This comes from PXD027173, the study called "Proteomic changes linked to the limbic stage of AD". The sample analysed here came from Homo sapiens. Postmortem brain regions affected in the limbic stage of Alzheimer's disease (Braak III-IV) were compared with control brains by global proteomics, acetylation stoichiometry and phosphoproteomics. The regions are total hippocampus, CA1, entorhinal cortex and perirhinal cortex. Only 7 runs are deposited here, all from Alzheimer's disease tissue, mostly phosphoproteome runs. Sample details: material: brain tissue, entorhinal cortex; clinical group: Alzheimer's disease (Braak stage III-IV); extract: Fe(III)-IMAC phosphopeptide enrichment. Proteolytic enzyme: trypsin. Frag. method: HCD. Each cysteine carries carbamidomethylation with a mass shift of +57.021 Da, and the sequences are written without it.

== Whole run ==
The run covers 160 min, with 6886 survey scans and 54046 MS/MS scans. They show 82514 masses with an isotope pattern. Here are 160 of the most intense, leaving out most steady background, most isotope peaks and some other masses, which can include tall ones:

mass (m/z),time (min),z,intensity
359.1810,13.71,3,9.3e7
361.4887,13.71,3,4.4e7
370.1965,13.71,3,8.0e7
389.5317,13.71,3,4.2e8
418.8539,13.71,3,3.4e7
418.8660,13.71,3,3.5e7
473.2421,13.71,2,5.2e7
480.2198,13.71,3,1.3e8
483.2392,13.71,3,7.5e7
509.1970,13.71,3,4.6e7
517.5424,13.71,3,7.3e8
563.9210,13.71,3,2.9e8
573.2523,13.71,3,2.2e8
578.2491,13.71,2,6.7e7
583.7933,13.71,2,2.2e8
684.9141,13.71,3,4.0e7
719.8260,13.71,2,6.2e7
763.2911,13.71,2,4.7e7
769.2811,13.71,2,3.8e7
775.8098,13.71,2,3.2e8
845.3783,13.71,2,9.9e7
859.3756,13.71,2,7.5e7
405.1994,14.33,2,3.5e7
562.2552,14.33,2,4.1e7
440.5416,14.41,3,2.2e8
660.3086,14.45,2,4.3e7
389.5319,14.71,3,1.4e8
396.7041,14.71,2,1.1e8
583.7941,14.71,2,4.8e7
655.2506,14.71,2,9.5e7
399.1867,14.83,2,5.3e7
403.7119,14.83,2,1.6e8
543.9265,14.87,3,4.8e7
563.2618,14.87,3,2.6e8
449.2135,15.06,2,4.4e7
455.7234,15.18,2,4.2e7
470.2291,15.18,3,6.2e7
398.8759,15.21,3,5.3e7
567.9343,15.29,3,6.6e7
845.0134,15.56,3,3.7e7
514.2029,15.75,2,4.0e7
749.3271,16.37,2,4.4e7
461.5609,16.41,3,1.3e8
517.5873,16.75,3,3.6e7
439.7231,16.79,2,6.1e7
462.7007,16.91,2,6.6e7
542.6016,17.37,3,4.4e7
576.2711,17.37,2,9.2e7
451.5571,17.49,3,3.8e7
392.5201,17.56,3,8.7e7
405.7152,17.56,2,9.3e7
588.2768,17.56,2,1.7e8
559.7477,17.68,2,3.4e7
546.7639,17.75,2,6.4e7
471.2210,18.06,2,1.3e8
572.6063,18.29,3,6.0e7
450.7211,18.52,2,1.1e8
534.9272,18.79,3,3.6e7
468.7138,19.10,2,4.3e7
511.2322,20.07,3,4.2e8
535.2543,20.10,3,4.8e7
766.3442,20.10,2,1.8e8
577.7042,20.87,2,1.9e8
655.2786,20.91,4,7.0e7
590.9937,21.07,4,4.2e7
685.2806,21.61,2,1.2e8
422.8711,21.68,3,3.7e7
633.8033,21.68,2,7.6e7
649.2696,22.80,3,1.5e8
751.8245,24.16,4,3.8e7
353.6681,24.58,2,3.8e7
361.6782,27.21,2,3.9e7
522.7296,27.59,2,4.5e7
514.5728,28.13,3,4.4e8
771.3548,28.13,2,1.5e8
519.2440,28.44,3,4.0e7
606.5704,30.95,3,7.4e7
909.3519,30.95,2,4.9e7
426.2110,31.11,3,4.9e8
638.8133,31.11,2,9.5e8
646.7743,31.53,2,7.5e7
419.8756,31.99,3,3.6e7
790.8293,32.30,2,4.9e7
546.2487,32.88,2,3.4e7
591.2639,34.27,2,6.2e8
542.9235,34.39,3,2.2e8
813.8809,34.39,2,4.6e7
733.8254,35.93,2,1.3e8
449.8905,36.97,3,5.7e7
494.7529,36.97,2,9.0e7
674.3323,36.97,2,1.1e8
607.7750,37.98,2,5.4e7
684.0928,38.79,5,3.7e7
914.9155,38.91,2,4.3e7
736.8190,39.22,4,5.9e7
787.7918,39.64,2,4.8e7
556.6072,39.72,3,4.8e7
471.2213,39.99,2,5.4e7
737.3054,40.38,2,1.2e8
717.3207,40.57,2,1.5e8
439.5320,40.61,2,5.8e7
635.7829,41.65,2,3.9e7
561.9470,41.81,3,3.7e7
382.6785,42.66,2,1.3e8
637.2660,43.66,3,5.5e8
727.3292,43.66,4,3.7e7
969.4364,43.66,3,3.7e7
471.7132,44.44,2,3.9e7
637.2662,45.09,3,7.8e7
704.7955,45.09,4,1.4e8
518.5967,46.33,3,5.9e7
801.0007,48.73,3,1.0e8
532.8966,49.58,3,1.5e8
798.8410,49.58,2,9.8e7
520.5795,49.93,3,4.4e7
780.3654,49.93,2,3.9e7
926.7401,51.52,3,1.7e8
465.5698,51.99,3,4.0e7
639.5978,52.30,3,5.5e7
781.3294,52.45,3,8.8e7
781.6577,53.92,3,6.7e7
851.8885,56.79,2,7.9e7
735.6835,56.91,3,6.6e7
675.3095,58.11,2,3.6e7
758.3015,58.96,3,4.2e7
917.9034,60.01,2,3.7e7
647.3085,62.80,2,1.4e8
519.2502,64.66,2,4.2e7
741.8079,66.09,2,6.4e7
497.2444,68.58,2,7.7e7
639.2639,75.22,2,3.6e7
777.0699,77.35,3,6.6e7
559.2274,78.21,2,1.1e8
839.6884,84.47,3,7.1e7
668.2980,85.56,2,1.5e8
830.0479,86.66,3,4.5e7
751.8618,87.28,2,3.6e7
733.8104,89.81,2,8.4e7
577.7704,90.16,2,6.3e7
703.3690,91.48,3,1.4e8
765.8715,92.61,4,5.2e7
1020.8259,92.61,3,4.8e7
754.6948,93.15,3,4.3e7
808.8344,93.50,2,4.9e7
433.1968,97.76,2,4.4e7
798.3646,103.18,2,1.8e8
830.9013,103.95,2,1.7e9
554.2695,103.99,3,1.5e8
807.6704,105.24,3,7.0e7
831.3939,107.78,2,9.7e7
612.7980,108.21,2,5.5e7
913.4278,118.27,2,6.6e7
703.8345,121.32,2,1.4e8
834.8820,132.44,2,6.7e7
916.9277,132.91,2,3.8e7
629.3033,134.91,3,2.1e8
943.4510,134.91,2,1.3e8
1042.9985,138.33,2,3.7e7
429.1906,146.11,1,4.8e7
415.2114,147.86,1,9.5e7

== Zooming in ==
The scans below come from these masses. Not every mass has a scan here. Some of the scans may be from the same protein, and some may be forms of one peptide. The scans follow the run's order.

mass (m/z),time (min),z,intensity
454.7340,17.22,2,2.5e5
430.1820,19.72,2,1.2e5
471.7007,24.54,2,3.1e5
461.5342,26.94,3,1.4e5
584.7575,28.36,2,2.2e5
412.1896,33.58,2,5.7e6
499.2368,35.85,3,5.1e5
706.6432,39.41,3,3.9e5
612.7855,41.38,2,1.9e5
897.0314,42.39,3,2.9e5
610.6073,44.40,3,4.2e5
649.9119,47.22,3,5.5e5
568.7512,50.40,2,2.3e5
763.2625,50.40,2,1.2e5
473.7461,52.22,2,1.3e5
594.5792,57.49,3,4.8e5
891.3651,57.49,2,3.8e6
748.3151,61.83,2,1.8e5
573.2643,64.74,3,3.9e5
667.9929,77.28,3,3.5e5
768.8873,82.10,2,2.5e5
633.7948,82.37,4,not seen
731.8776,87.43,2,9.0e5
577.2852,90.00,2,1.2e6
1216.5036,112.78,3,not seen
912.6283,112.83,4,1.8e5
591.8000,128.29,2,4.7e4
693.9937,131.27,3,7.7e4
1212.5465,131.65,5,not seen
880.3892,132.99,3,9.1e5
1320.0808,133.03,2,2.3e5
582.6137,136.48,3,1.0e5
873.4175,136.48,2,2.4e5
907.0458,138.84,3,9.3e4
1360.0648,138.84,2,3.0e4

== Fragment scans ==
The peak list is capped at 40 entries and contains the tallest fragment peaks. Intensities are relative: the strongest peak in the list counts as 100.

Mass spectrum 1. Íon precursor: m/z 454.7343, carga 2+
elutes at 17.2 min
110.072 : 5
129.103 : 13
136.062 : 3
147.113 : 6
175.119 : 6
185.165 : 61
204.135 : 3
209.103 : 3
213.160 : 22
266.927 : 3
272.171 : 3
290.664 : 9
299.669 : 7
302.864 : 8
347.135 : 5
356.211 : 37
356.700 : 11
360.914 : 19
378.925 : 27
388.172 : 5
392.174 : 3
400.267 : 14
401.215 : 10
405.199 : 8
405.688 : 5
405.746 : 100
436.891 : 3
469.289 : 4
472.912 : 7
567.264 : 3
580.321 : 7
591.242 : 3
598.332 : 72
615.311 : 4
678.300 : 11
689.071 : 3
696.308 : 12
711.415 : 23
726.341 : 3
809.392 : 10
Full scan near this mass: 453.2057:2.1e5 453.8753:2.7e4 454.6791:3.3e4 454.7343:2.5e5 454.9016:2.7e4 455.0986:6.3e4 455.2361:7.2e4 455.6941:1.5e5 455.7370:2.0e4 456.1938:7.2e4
Fragment assignments: 405.75 is precursor-98^2 | 598.33 is y5-98 | 185.17 is a2 | 356.21 is y6-98^2 | 711.42 is y6-98 | 213.16 is b2 | 400.27 is y3 | 129.10 is y1-18 | 696.31 is y5 | 678.30 is y5-18 | 809.39 is y6 | 405.20 is y6^2 | 299.67 is y5-98^2 | 147.11 is y1 | 469.29 is y4-98 | 567.26 is y4
Proposed peptides: {"VLES(+79.97)PRK": "99%"}

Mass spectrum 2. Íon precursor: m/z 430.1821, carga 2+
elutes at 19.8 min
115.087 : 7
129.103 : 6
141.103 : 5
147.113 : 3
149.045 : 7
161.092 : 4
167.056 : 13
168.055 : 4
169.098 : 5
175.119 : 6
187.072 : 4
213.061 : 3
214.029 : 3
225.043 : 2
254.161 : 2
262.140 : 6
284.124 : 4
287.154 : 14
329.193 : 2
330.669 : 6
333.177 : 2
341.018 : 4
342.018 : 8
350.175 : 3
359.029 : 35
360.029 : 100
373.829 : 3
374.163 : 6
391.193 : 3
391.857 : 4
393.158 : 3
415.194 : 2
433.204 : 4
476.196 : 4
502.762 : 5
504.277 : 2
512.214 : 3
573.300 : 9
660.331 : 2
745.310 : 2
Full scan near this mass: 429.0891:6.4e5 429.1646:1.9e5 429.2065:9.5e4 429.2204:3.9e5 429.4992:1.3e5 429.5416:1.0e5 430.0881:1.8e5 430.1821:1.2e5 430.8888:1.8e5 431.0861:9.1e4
Fragment assignments: 287.15 is y5-98^2 | 573.30 is y5-98 | 175.12 is y1 | 374.16 is y3-17 | 330.67 is y6-98^2 | 161.09 is a2 | 391.19 is y3 | 504.28 is y4 | 660.33 is y6-98
Proposed peptides: {"TSS(+79.97)LTDR": "98%"}

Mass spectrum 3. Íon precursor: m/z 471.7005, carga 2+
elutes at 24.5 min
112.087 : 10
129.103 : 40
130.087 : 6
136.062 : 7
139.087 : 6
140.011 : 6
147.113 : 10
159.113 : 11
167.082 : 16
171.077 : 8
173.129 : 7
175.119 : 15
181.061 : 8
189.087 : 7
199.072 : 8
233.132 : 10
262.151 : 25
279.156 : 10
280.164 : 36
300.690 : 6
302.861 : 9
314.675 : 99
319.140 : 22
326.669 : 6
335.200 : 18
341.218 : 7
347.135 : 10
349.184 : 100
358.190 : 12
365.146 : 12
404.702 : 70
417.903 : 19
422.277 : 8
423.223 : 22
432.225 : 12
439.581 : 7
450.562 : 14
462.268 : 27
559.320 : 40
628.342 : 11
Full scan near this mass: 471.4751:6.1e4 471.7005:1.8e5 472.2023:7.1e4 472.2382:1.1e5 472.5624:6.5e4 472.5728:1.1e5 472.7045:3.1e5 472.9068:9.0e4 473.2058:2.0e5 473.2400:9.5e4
Fragment assignments: 349.18 is y3 | 314.68 is y6-98^2 | 559.32 is y5 | 280.16 is y5^2 | 462.27 is y4 | 262.15 is y2 | 175.12 is y1 | 358.19 is y7-98^2 | 628.34 is y6-98 | 112.09 is immonium R-17 | 199.07 is b2-18 | 189.09 is a2
Proposed peptides: {"ESS(+79.97)PLSSR": "95%"}

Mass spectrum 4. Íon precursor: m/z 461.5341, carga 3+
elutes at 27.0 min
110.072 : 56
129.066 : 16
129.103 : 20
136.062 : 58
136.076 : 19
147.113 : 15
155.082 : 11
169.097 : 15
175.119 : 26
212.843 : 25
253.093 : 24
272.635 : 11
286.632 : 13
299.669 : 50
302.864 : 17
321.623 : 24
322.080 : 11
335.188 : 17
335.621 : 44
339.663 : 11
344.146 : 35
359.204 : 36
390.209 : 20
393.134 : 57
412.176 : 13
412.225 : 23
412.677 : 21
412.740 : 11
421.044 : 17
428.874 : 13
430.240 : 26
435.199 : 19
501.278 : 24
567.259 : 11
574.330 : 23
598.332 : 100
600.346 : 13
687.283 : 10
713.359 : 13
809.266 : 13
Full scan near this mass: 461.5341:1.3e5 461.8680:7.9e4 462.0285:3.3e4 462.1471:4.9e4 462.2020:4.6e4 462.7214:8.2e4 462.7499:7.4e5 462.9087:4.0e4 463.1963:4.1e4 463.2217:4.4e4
Fragment assignments: 598.33 is y6 | 393.13 is b6^2 | 110.07 is immonium H | 299.67 is y6^2 | 335.62 is b5^2 | 359.20 is y3 | 344.15 is b6-98^2 | 175.12 is y1 | 430.24 is y4 | 501.28 is y5 | 253.09 is b2 | 435.20 is b4-98 | 169.10 is int. PA | 713.36 is y7 | 286.63 is b5-98^2 | 428.87 is precursor-98^3 | 687.28 is b6-98
Proposed peptides: {"HDS(+79.97)LHDPAAPSR": "99%"}

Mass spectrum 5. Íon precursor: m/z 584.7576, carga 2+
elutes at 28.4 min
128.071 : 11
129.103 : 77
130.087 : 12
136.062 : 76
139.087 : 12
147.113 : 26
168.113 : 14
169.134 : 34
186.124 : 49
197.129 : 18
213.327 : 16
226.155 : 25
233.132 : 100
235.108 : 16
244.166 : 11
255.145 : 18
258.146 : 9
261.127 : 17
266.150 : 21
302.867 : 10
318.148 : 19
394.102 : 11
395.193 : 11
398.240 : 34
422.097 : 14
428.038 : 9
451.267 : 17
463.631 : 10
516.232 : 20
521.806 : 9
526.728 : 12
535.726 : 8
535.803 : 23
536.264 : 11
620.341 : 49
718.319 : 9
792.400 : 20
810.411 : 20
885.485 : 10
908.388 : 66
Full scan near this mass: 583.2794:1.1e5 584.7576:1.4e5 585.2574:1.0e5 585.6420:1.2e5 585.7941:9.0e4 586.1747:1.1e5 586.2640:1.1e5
Fragment assignments: 233.13 is a2 | 129.10 is y1-18 | 908.39 is y9 | 398.24 is y4 | 147.11 is y1 | 226.16 is y2-18 | 810.41 is y9-98 | 318.15 is b3 | 197.13 is b2-64 | 261.13 is b2 | 130.09 is y1-17 | 244.17 is y2
Proposed peptides: {"M(+15.99)IGAQSS(+79.97)PGPK": "70%", "M(+15.99)IGAQS(+79.97)SPGPK": "30%"}
The doubt is over which residue is modified.

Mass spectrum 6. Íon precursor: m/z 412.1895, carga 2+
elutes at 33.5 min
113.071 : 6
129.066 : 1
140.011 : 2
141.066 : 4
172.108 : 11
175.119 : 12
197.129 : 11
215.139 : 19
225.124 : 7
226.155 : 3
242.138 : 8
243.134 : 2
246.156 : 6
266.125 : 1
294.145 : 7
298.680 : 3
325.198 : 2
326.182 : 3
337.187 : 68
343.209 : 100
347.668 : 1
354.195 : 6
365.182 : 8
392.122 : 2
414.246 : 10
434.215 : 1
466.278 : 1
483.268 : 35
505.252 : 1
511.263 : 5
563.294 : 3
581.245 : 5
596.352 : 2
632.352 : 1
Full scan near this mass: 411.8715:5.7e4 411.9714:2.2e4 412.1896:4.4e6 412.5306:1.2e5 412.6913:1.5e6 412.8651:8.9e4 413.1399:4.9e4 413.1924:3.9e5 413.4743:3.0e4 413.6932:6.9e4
Fragment assignments: 343.21 is y3 | 483.27 is y5-98 | 215.14 is a2 | 175.12 is y1 | 414.25 is y4 | 242.14 is y5-98^2 | 225.12 is b2-18 | 246.16 is y2 | 581.25 is y5 | 298.68 is y6-98^2 | 326.18 is y3-17 | 243.13 is b2 | 392.12 is b3-18 | 325.20 is y3-18 | 596.35 is y6-98 | 347.67 is y6^2
Proposed peptides: {"ELS(+79.97)APAR": "99%"}

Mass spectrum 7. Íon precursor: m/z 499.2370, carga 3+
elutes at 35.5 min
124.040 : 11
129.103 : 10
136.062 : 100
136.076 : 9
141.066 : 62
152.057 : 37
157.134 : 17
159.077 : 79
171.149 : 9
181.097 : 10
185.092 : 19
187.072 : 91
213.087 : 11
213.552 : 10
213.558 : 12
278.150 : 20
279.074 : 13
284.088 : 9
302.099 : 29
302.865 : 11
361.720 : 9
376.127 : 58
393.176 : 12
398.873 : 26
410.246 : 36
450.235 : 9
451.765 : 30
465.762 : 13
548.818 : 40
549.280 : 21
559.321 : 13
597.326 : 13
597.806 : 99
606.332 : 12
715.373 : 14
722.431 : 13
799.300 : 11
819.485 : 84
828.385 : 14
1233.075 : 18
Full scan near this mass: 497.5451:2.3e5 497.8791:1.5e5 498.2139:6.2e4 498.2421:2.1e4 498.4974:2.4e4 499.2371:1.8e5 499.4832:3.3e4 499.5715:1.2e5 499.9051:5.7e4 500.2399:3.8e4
Fragment assignments: 597.81 is y10^2 | 187.07 is b2 | 819.49 is y7 | 159.08 is a2 | 376.13 is int. PPT(+79.97) | 548.82 is y10-98^2 | 410.25 is y7^2 | 451.77 is y8-98^2 | 302.10 is b3 | 398.87 is y10^3 | 549.28 is y9^2 | 185.09 is int. DP-28 | 722.43 is y6 | 279.07 is int. PT(+79.97) | 606.33 is y11-98^2 | 213.09 is int. DP | 129.10 is y1-18 | 361.72 is y6^2 | 284.09 is b3-18
Proposed peptides: {"GEDPPT(+79.97)PPPRPQK": "99%"}

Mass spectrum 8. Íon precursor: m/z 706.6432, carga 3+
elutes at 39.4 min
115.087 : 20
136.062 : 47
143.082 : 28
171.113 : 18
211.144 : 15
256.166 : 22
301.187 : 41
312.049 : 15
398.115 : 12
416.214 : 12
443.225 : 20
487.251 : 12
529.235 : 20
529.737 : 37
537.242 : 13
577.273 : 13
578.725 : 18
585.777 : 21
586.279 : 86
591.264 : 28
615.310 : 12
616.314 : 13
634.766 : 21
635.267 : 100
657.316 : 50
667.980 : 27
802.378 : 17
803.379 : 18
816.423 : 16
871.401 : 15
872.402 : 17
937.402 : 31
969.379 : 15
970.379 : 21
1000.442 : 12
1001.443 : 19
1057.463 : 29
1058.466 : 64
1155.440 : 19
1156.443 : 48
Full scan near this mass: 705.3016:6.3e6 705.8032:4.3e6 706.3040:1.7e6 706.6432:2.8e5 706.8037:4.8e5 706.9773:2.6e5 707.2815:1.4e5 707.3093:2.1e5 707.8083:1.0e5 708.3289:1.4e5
Fragment assignments: 937.40 is b10 | 591.26 is y11^2 | 443.23 is y4-17 | 171.11 is b2 | 816.42 is y8 | 537.24 is b6
Proposed peptides: {"IGHGGDPSSEPTS(+79.97)PASTPSTR": "55%"}

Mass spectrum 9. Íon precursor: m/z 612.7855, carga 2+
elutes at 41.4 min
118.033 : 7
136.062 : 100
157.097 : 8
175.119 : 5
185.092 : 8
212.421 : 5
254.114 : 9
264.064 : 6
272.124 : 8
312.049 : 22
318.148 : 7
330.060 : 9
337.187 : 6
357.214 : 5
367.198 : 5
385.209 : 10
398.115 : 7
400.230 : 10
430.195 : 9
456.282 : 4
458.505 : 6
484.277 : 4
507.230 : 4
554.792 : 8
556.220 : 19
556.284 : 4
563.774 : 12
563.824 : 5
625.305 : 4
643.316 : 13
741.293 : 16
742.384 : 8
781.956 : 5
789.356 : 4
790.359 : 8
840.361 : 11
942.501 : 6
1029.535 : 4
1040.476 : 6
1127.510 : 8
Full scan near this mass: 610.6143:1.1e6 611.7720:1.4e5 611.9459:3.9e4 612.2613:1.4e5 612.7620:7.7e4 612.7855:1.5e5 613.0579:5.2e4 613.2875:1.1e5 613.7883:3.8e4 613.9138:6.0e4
Fragment assignments: 741.29 is y6 | 643.32 is y6-98 | 840.36 is y7 | 400.23 is y3 | 385.21 is b4 | 254.11 is b3-18 | 185.09 is b2 | 157.10 is a2 | 1127.51 is y10 | 272.12 is b3 | 742.38 is y7-98 | 1040.48 is y9 | 942.50 is y9-98 | 175.12 is y1 | 357.21 is a4 | 367.20 is b4-18 | 456.28 is a5 | 1029.54 is y10-98 | 484.28 is b5 | 556.28 is y5-98
Proposed peptides: {"PSSLVSSS(+79.97)PQR": "80%", "PSSLVSS(+79.97)SPQR": "15%", "PSSLVS(+79.97)SSPQR": "5%"}
The doubt is over which residue is modified.

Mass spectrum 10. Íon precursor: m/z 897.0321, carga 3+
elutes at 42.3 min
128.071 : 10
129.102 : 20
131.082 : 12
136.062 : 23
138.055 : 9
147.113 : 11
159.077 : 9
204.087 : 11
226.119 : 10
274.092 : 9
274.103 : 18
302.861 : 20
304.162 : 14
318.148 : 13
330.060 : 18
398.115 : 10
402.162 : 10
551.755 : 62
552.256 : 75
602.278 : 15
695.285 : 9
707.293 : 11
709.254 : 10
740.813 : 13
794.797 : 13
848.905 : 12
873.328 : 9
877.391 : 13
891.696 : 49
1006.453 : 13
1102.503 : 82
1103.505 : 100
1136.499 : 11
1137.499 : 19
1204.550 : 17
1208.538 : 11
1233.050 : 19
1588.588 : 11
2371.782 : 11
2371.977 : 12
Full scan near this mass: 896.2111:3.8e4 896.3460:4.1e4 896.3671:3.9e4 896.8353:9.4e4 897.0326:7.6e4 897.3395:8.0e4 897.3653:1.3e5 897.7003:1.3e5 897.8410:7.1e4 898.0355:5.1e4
Fragment assignments: 1103.51 is y9+i | 1102.50 is y9 | 552.26 is y9^2+i | 551.76 is y9^2 | 274.10 is b3 | 602.28 is y10^2 | 304.16 is y2 | 877.39 is y7 | 131.08 is a2 | 402.16 is b5 | 159.08 is b2
Proposed peptides: {"SADAGSQKDSDDS(+79.97)AATPQDETVEER": "35%", "SADAGS(+79.97)QKDSDDSAATPQDETVEER": "25%", "SADAGSQKDS(+79.97)DDSAATPQDETVEER": "25%", "SADAGSQKDSDDSAAT(+79.97)PQDETVEER": "5%"}
The doubt is over which residue is modified.

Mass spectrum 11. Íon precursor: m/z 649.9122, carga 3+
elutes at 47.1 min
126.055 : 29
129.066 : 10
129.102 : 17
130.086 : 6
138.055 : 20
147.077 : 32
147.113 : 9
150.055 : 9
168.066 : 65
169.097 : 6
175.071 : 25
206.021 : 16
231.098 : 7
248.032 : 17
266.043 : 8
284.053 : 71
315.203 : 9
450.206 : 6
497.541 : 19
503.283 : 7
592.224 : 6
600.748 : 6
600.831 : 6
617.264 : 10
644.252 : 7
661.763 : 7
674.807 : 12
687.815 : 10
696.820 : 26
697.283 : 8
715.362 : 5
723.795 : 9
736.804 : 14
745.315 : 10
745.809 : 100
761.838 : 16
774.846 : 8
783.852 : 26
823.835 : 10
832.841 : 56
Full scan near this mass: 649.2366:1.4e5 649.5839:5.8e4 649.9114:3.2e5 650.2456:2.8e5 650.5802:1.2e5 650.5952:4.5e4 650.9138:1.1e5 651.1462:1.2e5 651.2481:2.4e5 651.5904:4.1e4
Fragment assignments: none
Proposed peptides: none found

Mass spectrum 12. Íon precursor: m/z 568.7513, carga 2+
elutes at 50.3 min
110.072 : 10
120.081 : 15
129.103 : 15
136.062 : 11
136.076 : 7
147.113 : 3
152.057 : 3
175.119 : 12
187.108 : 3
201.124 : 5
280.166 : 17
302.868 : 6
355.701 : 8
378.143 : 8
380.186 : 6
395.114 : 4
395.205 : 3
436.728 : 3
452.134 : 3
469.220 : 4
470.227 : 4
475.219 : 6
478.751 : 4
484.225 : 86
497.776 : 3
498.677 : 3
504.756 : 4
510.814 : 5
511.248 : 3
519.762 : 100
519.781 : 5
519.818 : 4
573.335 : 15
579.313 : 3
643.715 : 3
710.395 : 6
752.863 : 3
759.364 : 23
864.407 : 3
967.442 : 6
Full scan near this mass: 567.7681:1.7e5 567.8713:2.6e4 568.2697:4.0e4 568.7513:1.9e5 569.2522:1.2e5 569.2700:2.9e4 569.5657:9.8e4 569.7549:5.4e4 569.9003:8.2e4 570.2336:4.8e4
Fragment assignments: none
Proposed peptides: no peptide assigned

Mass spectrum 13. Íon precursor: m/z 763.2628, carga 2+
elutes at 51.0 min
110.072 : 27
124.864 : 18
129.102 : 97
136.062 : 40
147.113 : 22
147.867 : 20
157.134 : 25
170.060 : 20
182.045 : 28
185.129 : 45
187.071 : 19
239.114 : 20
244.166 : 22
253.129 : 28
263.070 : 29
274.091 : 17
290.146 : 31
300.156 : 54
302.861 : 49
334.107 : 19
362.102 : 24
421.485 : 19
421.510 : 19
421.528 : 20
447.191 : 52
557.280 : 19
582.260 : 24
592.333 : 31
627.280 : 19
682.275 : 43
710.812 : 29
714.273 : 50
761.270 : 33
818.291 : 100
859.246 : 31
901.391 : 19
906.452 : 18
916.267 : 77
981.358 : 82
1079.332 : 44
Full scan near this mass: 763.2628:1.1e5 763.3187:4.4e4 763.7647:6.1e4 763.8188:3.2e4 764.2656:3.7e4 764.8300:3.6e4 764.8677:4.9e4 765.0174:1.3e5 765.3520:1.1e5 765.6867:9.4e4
Fragment assignments: 818.29 is y8-98 | 981.36 is y9-98 | 916.27 is y8 | 300.16 is b3 | 447.19 is b4 | 714.27 is precursor-98^2 | 185.13 is b2 | 1079.33 is y9 | 761.27 is y7-98 | 290.15 is y2 | 859.25 is y7 | 263.07 is int. DM(+15.99) | 157.13 is a2 | 187.07 is int. AD | 334.11 is int. ADM(+15.99)
Proposed peptides: {"LADM(+15.99)YGGDDS(+79.97)DRD": "99%"}

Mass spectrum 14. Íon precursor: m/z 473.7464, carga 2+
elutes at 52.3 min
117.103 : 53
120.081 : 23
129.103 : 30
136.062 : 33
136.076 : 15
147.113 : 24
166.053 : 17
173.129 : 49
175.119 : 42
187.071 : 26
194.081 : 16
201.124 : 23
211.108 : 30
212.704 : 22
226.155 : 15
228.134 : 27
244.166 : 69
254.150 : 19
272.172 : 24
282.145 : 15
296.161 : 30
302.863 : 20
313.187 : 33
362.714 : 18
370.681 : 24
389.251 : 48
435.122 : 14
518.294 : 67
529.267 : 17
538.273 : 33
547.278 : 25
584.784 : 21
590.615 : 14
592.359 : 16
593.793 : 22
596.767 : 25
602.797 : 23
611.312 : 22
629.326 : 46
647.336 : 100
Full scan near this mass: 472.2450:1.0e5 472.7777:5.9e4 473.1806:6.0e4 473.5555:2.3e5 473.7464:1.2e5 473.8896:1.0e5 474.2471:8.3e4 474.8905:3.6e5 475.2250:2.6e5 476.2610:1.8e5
Fragment assignments: 647.34 is y5 | 518.29 is y4 | 389.25 is y3 | 629.33 is y5-18 | 175.12 is y1 | 187.07 is b2 | 282.15 is b3-18
Proposed peptides: {"EGLEETLR": "99%"}

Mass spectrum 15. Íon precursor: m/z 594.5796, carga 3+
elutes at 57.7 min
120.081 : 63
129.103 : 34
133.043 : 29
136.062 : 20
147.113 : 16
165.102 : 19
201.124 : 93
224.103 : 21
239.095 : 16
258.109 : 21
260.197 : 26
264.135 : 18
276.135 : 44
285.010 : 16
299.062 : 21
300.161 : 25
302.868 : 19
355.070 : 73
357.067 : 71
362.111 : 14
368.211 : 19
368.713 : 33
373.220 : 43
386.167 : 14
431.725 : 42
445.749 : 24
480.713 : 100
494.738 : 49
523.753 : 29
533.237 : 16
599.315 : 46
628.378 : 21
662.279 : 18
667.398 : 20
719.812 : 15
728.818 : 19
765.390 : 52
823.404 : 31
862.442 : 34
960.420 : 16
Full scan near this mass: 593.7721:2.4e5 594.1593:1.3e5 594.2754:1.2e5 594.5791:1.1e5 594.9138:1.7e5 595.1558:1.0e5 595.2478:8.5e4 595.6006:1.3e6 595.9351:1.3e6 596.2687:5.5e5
Fragment assignments: 480.71 is y8^2 | 120.08 is immonium F | 765.39 is y7-98 | 599.32 is y5 | 276.14 is b2 | 373.22 is y3 | 431.73 is y8-98^2 | 862.44 is y8-98 | 133.04 is immonium C(cam) | 300.16 is y5^2 | 662.28 is b5 | 533.24 is b4 | 960.42 is y8 | 386.17 is int. QEQ | 362.11 is int. PPS(+79.97)
Proposed peptides: {"FQEQECPPS(+79.97)PEPTR": "99%"}

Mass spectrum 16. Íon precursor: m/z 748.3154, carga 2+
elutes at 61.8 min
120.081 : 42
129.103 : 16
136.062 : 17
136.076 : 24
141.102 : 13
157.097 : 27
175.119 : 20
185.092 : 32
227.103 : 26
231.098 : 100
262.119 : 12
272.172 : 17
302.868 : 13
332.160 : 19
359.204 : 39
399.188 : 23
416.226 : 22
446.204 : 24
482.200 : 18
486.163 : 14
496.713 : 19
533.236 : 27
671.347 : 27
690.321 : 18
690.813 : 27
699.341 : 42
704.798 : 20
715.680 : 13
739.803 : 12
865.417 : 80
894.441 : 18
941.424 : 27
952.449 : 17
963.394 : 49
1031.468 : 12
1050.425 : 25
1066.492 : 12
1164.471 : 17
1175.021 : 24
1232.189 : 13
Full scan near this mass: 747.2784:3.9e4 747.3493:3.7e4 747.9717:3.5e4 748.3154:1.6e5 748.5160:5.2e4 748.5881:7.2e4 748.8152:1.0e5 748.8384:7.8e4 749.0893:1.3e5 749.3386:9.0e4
Fragment assignments: 865.42 is y8-98 | 963.39 is y8 | 699.34 is y6 | 120.08 is immonium F | 359.20 is y3 | 185.09 is b2 | 533.24 is b5 | 157.10 is a2 | 1050.43 is y9 | 446.20 is b4 | 704.80 is y12^2 | 175.12 is y1 | 332.16 is b3 | 482.20 is y8^2 | 272.17 is y2 | 1164.47 is y10 | 952.45 is y9-98 | 739.80 is precursor-17^2 | 1066.49 is y10-98 | 262.12 is int. FN
Proposed peptides: {"SPFNSPS(+79.97)PQDSPR": "99%"}

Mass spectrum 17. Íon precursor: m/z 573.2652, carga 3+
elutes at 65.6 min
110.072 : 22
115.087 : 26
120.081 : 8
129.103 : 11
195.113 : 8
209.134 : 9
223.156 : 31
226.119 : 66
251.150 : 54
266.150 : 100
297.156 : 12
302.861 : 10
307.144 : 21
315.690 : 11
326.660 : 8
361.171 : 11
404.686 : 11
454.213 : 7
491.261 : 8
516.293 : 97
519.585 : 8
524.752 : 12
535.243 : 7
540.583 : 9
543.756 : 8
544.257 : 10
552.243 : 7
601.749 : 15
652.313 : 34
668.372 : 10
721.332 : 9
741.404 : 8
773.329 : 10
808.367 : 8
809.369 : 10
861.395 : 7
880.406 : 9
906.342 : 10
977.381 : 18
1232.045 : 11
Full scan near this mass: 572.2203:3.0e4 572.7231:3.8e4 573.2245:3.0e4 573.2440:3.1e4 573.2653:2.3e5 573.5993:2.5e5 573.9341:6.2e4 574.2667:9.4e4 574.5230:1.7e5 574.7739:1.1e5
Fragment assignments: 266.15 is int. PPA | 516.29 is b5 | 226.12 is int. PQ | 251.15 is b2 | 652.31 is y5 | 223.16 is a2 | 110.07 is immonium H | 307.14 is y2 | 977.38 is y8 | 601.75 is y10^2 | 297.16 is int. APQ | 361.17 is y6-98^2 | 404.69 is y7-98^2 | 129.10 is y1-18 | 906.34 is y7 | 721.33 is y6-98 | 326.66 is y5^2 | 120.08 is immonium F | 808.37 is y7-98 | 195.11 is int. PP | 491.26 is int. PPAPQ | 741.40 is b7 | 454.21 is y3
Proposed peptides: {"HIPPAPQASS(+79.97)PTFCK": "98%"}

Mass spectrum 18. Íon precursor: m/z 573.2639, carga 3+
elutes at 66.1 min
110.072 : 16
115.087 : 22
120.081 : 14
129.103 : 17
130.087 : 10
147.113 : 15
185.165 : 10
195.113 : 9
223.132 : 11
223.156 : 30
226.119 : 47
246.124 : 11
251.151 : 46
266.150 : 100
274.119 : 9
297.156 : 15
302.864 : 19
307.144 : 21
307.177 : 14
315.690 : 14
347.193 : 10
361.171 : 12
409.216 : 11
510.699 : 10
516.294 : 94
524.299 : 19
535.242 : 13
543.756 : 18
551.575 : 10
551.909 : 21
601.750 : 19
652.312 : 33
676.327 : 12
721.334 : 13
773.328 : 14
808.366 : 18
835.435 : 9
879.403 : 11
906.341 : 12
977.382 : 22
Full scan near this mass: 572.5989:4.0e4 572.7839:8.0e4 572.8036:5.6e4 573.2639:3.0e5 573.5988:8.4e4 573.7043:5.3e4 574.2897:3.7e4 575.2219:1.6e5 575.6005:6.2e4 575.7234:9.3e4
The same precursor as scan 17. Shared peaks include scan 17's b2, b5, y2, y5, y7, y8 and y10^2.
Fragment assignments: 266.15 is int. PPA | 516.29 is b5 | 226.12 is int. PQ | 251.15 is b2 | 652.31 is y5 | 223.16 is a2 | 977.38 is y8 | 307.14 is y2 | 601.75 is y10^2 | 808.37 is y7-98 | 129.10 is y1-18 | 110.07 is immonium H | 147.11 is y1 | 297.16 is int. APQ | 307.18 is b6^2 | 120.08 is immonium F | 721.33 is y6-98 | 906.34 is y7 | 361.17 is y6-98^2 | 223.13 is b4^2 | 879.40 is y8-98 | 130.09 is y1-17 | 195.11 is int. PP
Proposed peptides: {"HIPPAPQASS(+79.97)PTFCK": "98%"}

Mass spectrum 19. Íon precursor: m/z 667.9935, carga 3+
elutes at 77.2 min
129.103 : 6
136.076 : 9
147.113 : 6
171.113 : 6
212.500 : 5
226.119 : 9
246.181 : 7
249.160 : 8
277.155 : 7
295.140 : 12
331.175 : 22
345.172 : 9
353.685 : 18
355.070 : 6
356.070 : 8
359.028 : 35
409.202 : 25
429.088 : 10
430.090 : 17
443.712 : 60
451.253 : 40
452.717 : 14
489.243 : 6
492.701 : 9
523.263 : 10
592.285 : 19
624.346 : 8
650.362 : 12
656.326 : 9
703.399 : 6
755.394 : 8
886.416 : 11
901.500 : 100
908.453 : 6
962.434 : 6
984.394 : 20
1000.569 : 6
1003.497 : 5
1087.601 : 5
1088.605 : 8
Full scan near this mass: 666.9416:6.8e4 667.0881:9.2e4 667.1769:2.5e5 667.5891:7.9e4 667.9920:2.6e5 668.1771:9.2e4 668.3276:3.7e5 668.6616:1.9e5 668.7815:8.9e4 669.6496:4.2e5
Fragment assignments: 901.50 is y8 | 451.25 is y8^2 | 409.20 is b8-98^2 | 984.39 is b9-18 | 592.29 is b6-98 | 452.72 is b9-98^2 | 523.26 is b5 | 492.70 is b9-18^2 | 226.12 is int. PQ | 345.17 is b7-98^2 | 656.33 is int. PTTNLE | 246.18 is y2 | 147.11 is y1 | 1000.57 is y9 | 129.10 is y1-18 | 703.40 is y6 | 1003.50 is b10-98 | 1087.60 is y10
Proposed peptides: {"HGQTVS(+79.97)PQSVPTTNLEVK": "98%"}

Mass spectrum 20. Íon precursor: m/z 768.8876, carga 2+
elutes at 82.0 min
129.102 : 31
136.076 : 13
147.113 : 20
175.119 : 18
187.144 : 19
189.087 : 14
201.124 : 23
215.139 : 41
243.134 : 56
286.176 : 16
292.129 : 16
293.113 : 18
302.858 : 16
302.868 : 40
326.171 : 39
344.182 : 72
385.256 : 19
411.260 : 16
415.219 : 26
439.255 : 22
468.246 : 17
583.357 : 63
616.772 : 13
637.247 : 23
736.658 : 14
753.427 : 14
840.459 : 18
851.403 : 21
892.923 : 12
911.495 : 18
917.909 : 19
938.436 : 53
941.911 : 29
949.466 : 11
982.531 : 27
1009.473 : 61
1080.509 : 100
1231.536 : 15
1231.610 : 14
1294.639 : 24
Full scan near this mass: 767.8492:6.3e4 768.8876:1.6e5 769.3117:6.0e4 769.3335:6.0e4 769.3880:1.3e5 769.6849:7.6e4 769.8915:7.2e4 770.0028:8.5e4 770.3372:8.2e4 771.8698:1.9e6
Fragment assignments: 1080.51 is y10 | 344.18 is b3 | 583.36 is y5 | 1009.47 is y9 | 243.13 is b2 | 938.44 is y8 | 215.14 is a2 | 326.17 is b3-18 | 982.53 is y10-98 | 415.22 is int. ETIA | 1294.64 is y12 | 439.26 is b4-18 | 851.40 is y7 | 385.26 is y3 | 840.46 is y8-98 | 911.50 is y9-98 | 175.12 is y1 | 286.18 is int. TIA | 753.43 is y7-98
Proposed peptides: {"IETIAASST(+79.97)PTPIR": "70%", "IETIAASS(+79.97)TPTPIR": "25%"}
The doubt is over which residue is modified.

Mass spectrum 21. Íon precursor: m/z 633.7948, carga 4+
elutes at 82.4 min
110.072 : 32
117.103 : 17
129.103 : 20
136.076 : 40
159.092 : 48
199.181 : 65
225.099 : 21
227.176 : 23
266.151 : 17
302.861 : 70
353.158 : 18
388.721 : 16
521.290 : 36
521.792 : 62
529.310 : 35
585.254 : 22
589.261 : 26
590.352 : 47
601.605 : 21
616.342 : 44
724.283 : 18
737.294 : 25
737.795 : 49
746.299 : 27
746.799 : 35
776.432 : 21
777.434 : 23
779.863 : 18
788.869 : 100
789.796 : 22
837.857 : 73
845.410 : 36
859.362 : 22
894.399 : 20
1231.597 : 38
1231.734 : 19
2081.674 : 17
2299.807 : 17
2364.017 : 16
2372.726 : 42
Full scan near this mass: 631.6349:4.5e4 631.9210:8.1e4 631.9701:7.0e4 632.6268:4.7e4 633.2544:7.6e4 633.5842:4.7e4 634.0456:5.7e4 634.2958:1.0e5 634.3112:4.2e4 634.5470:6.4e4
Fragment assignments: 159.09 is immonium W | 590.35 is y6 | 521.29 is y10^2 | 746.80 is b13^2+i | 110.07 is immonium H | 746.30 is b13^2 | 737.29 is b13-18^2 | 776.43 is y7 | 225.10 is b2 | 129.10 is y1-18 | 353.16 is b3 | 266.15 is int. PPA | 388.72 is y7^2
Proposed peptides: {"HSQPS(+79.97)PEPHSPTEPPAWGSSIVK": "50%", "HSQPSPEPHS(+79.97)PTEPPAWGSSIVK": "10%"}
The doubt is over which residue is modified.

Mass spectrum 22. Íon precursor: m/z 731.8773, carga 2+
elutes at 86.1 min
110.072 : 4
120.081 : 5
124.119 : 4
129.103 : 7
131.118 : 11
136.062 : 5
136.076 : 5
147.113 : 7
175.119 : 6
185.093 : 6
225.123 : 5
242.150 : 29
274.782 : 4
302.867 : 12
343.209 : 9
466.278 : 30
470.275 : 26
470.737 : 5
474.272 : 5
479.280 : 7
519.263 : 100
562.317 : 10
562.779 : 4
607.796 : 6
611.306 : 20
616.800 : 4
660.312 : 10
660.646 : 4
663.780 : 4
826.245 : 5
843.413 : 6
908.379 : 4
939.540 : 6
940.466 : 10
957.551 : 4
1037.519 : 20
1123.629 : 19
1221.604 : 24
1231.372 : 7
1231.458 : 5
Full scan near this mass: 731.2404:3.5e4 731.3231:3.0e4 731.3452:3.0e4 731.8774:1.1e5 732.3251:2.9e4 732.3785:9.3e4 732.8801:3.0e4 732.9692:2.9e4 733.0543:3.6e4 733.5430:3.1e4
Fragment assignments: 519.26 is y9^2 | 466.28 is y4 | 242.15 is b2 | 470.28 is y9-98^2 | 1221.60 is y11 | 611.31 is y11^2 | 1037.52 is y9 | 1123.63 is y11-98 | 562.32 is y11-98^2 | 940.47 is y8 | 939.54 is y9-98 | 185.09 is int. PS | 843.41 is y7 | 175.12 is y1 | 470.74 is y8^2 | 225.12 is b2-17 | 562.78 is y10^2
Proposed peptides: {"LQPSPPPLS(+79.97)PPPR": "99%"}

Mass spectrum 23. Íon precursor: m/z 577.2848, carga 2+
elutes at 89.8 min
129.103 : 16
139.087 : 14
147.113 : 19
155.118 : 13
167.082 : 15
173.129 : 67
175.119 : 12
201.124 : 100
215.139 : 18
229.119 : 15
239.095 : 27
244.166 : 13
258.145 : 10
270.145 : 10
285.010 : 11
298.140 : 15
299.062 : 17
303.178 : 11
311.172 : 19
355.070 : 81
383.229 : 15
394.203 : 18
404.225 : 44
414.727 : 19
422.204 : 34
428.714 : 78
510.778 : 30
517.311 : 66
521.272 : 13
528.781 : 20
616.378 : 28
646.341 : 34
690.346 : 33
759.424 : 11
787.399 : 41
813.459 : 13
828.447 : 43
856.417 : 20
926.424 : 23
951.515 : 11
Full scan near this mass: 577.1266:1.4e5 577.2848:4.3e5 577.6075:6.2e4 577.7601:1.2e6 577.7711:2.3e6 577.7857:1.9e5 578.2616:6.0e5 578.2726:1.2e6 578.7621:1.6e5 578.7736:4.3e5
Fragment assignments: 517.31 is y4 | 404.23 is y3 | 616.38 is y5 | 215.14 is a2 | 813.46 is y7-98 | 175.12 is y1 | 303.18 is y2
Proposed peptides: {"ELS(+79.97)QVLTQR": "99%"}

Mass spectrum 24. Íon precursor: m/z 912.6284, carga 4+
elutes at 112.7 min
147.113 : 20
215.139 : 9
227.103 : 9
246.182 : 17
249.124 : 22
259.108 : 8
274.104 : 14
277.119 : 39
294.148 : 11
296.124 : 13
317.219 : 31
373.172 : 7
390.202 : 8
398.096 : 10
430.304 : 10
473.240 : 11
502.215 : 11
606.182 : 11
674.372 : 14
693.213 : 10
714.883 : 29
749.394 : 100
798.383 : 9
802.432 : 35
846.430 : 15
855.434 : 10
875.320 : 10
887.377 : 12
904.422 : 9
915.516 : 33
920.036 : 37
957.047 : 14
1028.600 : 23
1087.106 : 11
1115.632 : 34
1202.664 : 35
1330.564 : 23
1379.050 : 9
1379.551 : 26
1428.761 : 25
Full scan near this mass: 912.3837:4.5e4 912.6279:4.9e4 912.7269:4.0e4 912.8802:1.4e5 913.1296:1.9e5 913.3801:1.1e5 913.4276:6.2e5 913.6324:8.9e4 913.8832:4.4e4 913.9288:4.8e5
Fragment assignments: 277.12 is b2 | 1379.55 is y23^2+i | 249.12 is a2 | 147.11 is y1 | 294.15 is y2 | 473.24 is b4-18 | 1379.05 is y23^2 | 259.11 is b2-18 | 390.20 is b3
Proposed peptides: {"EFITGDVEPTDAES(+79.97)EWHSENEEEEKLAGDM(+15.99)K": "25%", "EFITGDVEPTDAESEWHS(+79.97)ENEEEEKLAGDM(+15.99)K": "25%", "EFITGDVEPT(+79.97)DAESEWHSENEEEEKLAGDM(+15.99)K": "10%"}
The doubt is over which residue is modified.

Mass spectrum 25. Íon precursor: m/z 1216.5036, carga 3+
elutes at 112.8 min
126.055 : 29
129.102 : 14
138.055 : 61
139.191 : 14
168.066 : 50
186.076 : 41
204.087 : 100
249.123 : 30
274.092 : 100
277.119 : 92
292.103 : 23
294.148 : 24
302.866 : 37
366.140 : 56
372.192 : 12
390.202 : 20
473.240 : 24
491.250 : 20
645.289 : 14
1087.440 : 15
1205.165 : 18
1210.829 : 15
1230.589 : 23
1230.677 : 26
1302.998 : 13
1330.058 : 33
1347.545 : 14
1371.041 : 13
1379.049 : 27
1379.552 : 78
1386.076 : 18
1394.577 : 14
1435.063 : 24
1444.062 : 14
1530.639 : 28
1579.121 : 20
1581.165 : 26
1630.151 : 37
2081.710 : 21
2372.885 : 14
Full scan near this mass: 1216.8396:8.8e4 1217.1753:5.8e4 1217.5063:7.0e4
Fragment assignments: 277.12 is b2 | 1379.55 is y23^2+i | 1330.06 is y23-98^2 | 249.12 is a2 | 1379.05 is y23^2 | 473.24 is b4-18 | 294.15 is y2 | 1435.06 is y24-17^2 | 1230.59 is y11-64 | 390.20 is b3 | 491.25 is b4 | 1579.12 is y27^2 | 1210.83 is precursor-17^3 | 129.10 is y1-18 | 645.29 is b6-18 | 1394.58 is y24-98^2 | 372.19 is b3-18
Proposed peptides: {"EFITGDVEPTDAESEWHS(+79.97)ENEEEEKLAGDM(+15.99)K": "45%", "EFITGDVEPTDAES(+79.97)EWHSENEEEEKLAGDM(+15.99)K": "30%", "EFITGDVEPT(+79.97)DAESEWHSENEEEEKLAGDM(+15.99)K": "10%"}
The doubt is over which residue is modified.

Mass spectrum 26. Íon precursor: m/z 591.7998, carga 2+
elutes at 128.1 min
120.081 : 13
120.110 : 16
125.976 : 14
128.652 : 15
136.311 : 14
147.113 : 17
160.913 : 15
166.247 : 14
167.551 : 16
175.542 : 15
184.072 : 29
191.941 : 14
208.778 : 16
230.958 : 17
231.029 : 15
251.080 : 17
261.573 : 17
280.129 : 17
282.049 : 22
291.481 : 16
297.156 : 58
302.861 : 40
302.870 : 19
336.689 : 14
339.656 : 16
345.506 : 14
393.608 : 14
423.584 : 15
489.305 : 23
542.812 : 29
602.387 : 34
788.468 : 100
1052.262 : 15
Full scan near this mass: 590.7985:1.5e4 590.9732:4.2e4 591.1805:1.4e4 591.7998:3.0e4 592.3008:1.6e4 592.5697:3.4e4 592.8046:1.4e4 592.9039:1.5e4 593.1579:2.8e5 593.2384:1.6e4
Fragment assignments: 788.47 is y7 | 297.16 is b3-98 | 602.39 is y6 | 542.81 is precursor-98^2 | 184.07 is b2-98 | 489.31 is y5 | 282.05 is b2 | 147.11 is y1
Proposed peptides: {"S(+79.97)NIWLAAVTK": "99%"}

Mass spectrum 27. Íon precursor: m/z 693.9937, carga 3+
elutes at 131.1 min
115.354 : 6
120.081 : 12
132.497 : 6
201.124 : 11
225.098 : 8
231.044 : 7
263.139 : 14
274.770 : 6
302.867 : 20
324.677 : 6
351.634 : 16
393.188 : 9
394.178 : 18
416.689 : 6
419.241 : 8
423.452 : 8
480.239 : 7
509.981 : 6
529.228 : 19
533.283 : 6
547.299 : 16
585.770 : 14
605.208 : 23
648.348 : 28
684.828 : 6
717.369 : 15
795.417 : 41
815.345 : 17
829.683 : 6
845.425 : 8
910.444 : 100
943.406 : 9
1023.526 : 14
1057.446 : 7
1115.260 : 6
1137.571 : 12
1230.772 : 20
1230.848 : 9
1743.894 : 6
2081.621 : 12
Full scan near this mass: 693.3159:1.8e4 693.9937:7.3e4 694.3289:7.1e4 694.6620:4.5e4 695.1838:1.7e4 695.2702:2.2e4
Fragment assignments: 910.44 is y7 | 795.42 is y6 | 648.35 is y5 | 605.21 is b6 | 529.23 is b10^2 | 815.35 is b8 | 351.63 is b7^2 | 547.30 is y4 | 717.37 is b8-98 | 585.77 is b11^2 | 263.14 is y2 | 1023.53 is y8 | 1137.57 is y9 | 120.08 is immonium F | 393.19 is b4-98 | 943.41 is b9 | 419.24 is y3 | 845.43 is b9-98 | 225.10 is b2 | 1057.45 is b10 | 480.24 is b10-98^2 | 324.68 is y5^2 | 533.28 is int. FTQR
Proposed peptides: {"SHS(+79.97)VGGPLQNIDFTQRPF": "95%"}

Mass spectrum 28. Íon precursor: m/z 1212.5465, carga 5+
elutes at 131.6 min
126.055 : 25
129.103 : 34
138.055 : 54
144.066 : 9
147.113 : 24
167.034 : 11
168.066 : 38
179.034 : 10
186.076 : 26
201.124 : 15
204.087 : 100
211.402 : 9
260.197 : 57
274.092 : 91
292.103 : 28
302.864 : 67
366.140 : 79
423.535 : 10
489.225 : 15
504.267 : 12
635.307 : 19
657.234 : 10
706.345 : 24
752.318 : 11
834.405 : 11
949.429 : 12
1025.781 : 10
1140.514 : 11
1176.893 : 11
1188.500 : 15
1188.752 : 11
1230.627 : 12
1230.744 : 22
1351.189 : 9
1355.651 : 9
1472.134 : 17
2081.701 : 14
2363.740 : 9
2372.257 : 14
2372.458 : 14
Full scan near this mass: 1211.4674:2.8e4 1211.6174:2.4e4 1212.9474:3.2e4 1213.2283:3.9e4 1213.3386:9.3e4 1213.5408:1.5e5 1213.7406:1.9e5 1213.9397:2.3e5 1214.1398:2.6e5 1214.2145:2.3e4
Fragment assignments: none
Proposed peptides: not identified

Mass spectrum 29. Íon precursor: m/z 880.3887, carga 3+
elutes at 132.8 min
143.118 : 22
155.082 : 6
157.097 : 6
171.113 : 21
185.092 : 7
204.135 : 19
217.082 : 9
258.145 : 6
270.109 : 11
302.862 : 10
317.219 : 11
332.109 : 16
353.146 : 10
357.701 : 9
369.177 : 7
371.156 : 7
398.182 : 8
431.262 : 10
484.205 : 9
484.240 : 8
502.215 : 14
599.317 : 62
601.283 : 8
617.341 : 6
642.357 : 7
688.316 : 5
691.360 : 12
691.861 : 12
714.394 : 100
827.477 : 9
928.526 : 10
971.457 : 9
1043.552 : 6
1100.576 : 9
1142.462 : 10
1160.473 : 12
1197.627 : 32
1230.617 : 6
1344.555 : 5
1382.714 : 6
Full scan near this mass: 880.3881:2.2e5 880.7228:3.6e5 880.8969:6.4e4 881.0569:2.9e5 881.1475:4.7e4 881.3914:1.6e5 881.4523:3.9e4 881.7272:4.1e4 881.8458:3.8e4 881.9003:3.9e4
Fragment assignments: 714.39 is y6 | 599.32 is y11^2 | 1197.63 is y11 | 143.12 is a2 | 171.11 is b2 | 204.14 is y2 | 332.11 is int. SED | 502.22 is b5 | 691.86 is y13^2+i | 1160.47 is b13-98 | 691.36 is y13^2 | 317.22 is y3 | 270.11 is int. PGD | 928.53 is y8 | 431.26 is y4 | 217.08 is int. SE | 827.48 is y7 | 484.21 is b5-18 | 357.70 is y6^2 | 1100.58 is y10 | 484.24 is int. PGDTL | 398.18 is int. PWN | 601.28 is b6 | 185.09 is int. SP | 371.16 is int. PGDT | 369.18 is b4-18 | 1043.55 is y9 | 155.08 is int. PG | 617.34 is y5 | 157.10 is int. SP-28 | 258.15 is b3 | 1344.56 is b15-98 | 688.32 is b7
Proposed peptides: {"AVSEDVSN(+0.98)GS(+79.97)SGSPSPGDTLPWNLGK": "90%"}

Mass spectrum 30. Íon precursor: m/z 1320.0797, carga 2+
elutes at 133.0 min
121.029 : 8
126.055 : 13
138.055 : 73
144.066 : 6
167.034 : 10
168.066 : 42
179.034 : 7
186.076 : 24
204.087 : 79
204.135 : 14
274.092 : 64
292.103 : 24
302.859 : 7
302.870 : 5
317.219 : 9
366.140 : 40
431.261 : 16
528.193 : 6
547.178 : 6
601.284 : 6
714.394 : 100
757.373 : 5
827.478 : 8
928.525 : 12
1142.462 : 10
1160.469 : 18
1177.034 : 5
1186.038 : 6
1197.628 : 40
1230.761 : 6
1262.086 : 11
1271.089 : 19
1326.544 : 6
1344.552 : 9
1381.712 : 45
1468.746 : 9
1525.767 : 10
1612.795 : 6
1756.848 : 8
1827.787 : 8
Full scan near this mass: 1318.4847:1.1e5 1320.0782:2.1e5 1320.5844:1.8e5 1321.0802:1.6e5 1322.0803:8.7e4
The same neutral mass as scan 29, at another charge and at about the same time. A modification may sit on another residue here, which would move the fragments between the two sites. Recurring here: that scan's b6, y2, y3, y4, y6, y7, y8 and y11.
Fragment assignments: 714.39 is y6 | 1381.71 is y13 | 1197.63 is y11 | 1271.09 is precursor-98^2 | 1160.47 is b13-98 | 431.26 is y4 | 204.14 is y2 | 928.53 is y8 | 1525.77 is y15 | 317.22 is y3 | 1344.55 is b15-98 | 1468.75 is y14 | 1827.79 is b20-98 | 827.48 is y7 | 1756.85 is y18 | 1186.04 is y24-98^2 | 601.28 is b6 | 1612.80 is y16
Proposed peptides: {"AVSEDVS(+79.97)N(+0.98)GSSGSPSPGDTLPWNLGK": "90%"}

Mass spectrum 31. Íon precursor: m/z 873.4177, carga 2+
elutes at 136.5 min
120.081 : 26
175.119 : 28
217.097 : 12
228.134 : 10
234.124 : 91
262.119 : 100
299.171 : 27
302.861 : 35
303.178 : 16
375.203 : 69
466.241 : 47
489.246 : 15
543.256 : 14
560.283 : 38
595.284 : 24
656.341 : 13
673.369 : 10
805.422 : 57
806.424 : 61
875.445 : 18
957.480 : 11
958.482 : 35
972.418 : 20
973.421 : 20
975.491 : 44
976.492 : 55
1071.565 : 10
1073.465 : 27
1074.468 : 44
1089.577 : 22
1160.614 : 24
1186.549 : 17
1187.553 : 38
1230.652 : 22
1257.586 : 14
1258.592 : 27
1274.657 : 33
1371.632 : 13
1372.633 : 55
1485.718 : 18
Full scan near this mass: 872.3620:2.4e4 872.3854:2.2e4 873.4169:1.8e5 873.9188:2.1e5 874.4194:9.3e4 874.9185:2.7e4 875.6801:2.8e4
Fragment assignments: 262.12 is b2 | 234.12 is a2 | 375.20 is b3 | 805.42 is y6 | 466.24 is y3 | 975.49 is y8-98 | 560.28 is b5 | 175.12 is y1 | 299.17 is int. LNA | 1073.47 is y8 | 120.08 is immonium F | 595.28 is y4 | 973.42 is y7+i | 972.42 is y7 | 1186.55 is y9 | 303.18 is y2 | 489.25 is b4 | 543.26 is b5-17 | 1257.59 is y10 | 1371.63 is y11 | 656.34 is b6-17 | 228.13 is int. LN | 673.37 is b6
Proposed peptides: {"NFLNALTS(+79.97)PIEYQR": "98%"}

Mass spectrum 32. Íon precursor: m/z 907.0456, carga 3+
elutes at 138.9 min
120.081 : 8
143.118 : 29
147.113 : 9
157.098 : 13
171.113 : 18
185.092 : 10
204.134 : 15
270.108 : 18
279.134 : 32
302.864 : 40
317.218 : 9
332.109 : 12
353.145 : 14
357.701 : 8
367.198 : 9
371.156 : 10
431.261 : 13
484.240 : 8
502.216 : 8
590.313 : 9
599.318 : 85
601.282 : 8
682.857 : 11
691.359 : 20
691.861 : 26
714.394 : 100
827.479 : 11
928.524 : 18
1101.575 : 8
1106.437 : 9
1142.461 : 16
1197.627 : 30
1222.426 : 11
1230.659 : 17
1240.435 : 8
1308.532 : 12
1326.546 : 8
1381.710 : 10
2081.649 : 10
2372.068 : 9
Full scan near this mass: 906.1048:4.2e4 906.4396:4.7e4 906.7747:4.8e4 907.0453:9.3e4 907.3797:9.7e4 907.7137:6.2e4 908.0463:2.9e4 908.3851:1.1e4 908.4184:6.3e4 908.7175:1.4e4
Against scan 30, the neutral mass is about 79.97 Da heavier. Recurring here: scan 30's y2, y3, y4, y6, y7, y8, y11 and y13.
Fragment assignments: 714.39 is y6 | 599.32 is y11^2 | 1197.63 is y11 | 143.12 is a2 | 691.86 is y13^2+i | 691.36 is y13^2 | 928.52 is y8 | 270.11 is int. PGD | 171.11 is b2 | 204.13 is y2 | 431.26 is y4 | 157.10 is int. SP-28 | 332.11 is int. SED | 827.48 is y7 | 1381.71 is y13 | 185.09 is int. SP | 371.16 is int. PGDT | 590.31 is y11-18^2 | 317.22 is y3 | 147.11 is y1 | 601.28 is b6 | 357.70 is y6^2 | 484.24 is int. PGDTL | 502.22 is b5 | 1240.44 is b13-98
Proposed peptides: {"AVSEDVS(+79.97)N(+0.98)GS(+79.97)SGSPSPGDTLPWNLGK": "90%"}

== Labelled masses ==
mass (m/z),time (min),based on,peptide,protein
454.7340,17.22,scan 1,VLES(+79.97)PRK,TRIO
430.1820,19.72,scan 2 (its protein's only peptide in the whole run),TSS(+79.97)LTDR,ACSBG1 (rests on one peptide)
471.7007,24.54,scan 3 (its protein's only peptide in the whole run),ESS(+79.97)PLSSR,LPIN1 (rests on one peptide)
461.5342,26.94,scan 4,HDS(+79.97)LHDPAAPSR,ANKS1A
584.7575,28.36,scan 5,M(+15.99)IGAQSS(+79.97)PGPK (site uncertain),TRIO
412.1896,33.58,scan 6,ELS(+79.97)APAR,ISCU
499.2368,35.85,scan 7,GEDPPT(+79.97)PPPRPQK,REPS2
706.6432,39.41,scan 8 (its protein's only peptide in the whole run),IGHGGDPSSEPTS(+79.97)PASTPSTR (uncertain),"TRIM46, if the peptide is right (rests on one peptide)"
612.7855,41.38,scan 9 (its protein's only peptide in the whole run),PSSLVSSS(+79.97)PQR (site uncertain),TBC1D9 (rests on one peptide)
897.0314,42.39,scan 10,SADAGSQKDSDDS(+79.97)AATPQDETVEER (site uncertain),TRIO
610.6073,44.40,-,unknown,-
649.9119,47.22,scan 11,unknown,-
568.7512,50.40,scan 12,unknown,-
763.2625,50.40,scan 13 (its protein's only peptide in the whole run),LADM(+15.99)YGGDDS(+79.97)DRD,CDH9 (rests on one peptide)
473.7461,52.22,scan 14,EGLEETLR,NEFL
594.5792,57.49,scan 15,FQEQECPPS(+79.97)PEPTR,RRAS2
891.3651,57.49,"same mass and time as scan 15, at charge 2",FQEQECPPS(+79.97)PEPTR,RRAS2
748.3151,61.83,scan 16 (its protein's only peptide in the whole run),SPFNSPS(+79.97)PQDSPR,NFIC (rests on one peptide)
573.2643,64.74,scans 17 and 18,HIPPAPQASS(+79.97)PTFCK,KCNC2
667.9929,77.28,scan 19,HGQTVS(+79.97)PQSVPTTNLEVK,SLC4A8
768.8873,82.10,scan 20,IETIAASST(+79.97)PTPIR (site uncertain),AGAP3
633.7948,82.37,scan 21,HSQPS(+79.97)PEPHSPTEPPAWGSSIVK (uncertain),"DENND4C, if the peptide is right"
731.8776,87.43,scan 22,LQPSPPPLS(+79.97)PPPR,KCNC2
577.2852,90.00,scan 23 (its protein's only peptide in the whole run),ELS(+79.97)QVLTQR,CAPZB (rests on one peptide)
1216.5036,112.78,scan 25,EFITGDVEPTDAESEWHS(+79.97)ENEEEEKLAGDM(+15.99)K (site uncertain),NAP1L4
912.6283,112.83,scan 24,EFITGDVEPTDAES(+79.97)EWHSENEEEEKLAGDM(+15.99)K (only a guess),"NAP1L4, if the peptide is right"
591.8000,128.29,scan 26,S(+79.97)NIWLAAVTK,AP2M1
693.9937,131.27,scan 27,SHS(+79.97)VGGPLQNIDFTQRPF,DENND4C
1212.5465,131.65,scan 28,unknown,-
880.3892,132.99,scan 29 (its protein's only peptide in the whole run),AVSEDVSN(+0.98)GS(+79.97)SGSPSPGDTLPWNLGK,PLEC (or a close relative) (rests on one peptide)
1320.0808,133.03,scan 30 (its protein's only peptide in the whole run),AVSEDVS(+79.97)N(+0.98)GSSGSPSPGDTLPWNLGK,PLEC (or a close relative) (rests on one peptide)
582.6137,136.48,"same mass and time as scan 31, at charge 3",NFLNALTS(+79.97)PIEYQR,TRIO
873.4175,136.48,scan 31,NFLNALTS(+79.97)PIEYQR,TRIO
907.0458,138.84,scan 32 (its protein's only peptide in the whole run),AVSEDVS(+79.97)N(+0.98)GS(+79.97)SGSPSPGDTLPWNLGK,PLEC (or a close relative) (rests on one peptide)
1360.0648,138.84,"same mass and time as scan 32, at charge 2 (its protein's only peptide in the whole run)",AVSEDVS(+79.97)N(+0.98)GS(+79.97)SGSPSPGDTLPWNLGK,PLEC (or a close relative) (rests on one peptide)

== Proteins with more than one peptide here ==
- Scans 1, 5, 10 and 31: 4 peptides of Triple functional domain protein (TRIO, O75962). These scans cover residues 1757-1767, 1809-1833, 2275-2288 and 2414-2420 of its 3097 residues.
- Scans 17, 18 and 22: 2 peptides of Voltage-gated potassium channel KCNC2 (KCNC2, Q96PR1). These scans cover residues 54-66 and 496-510 of its 638 residues.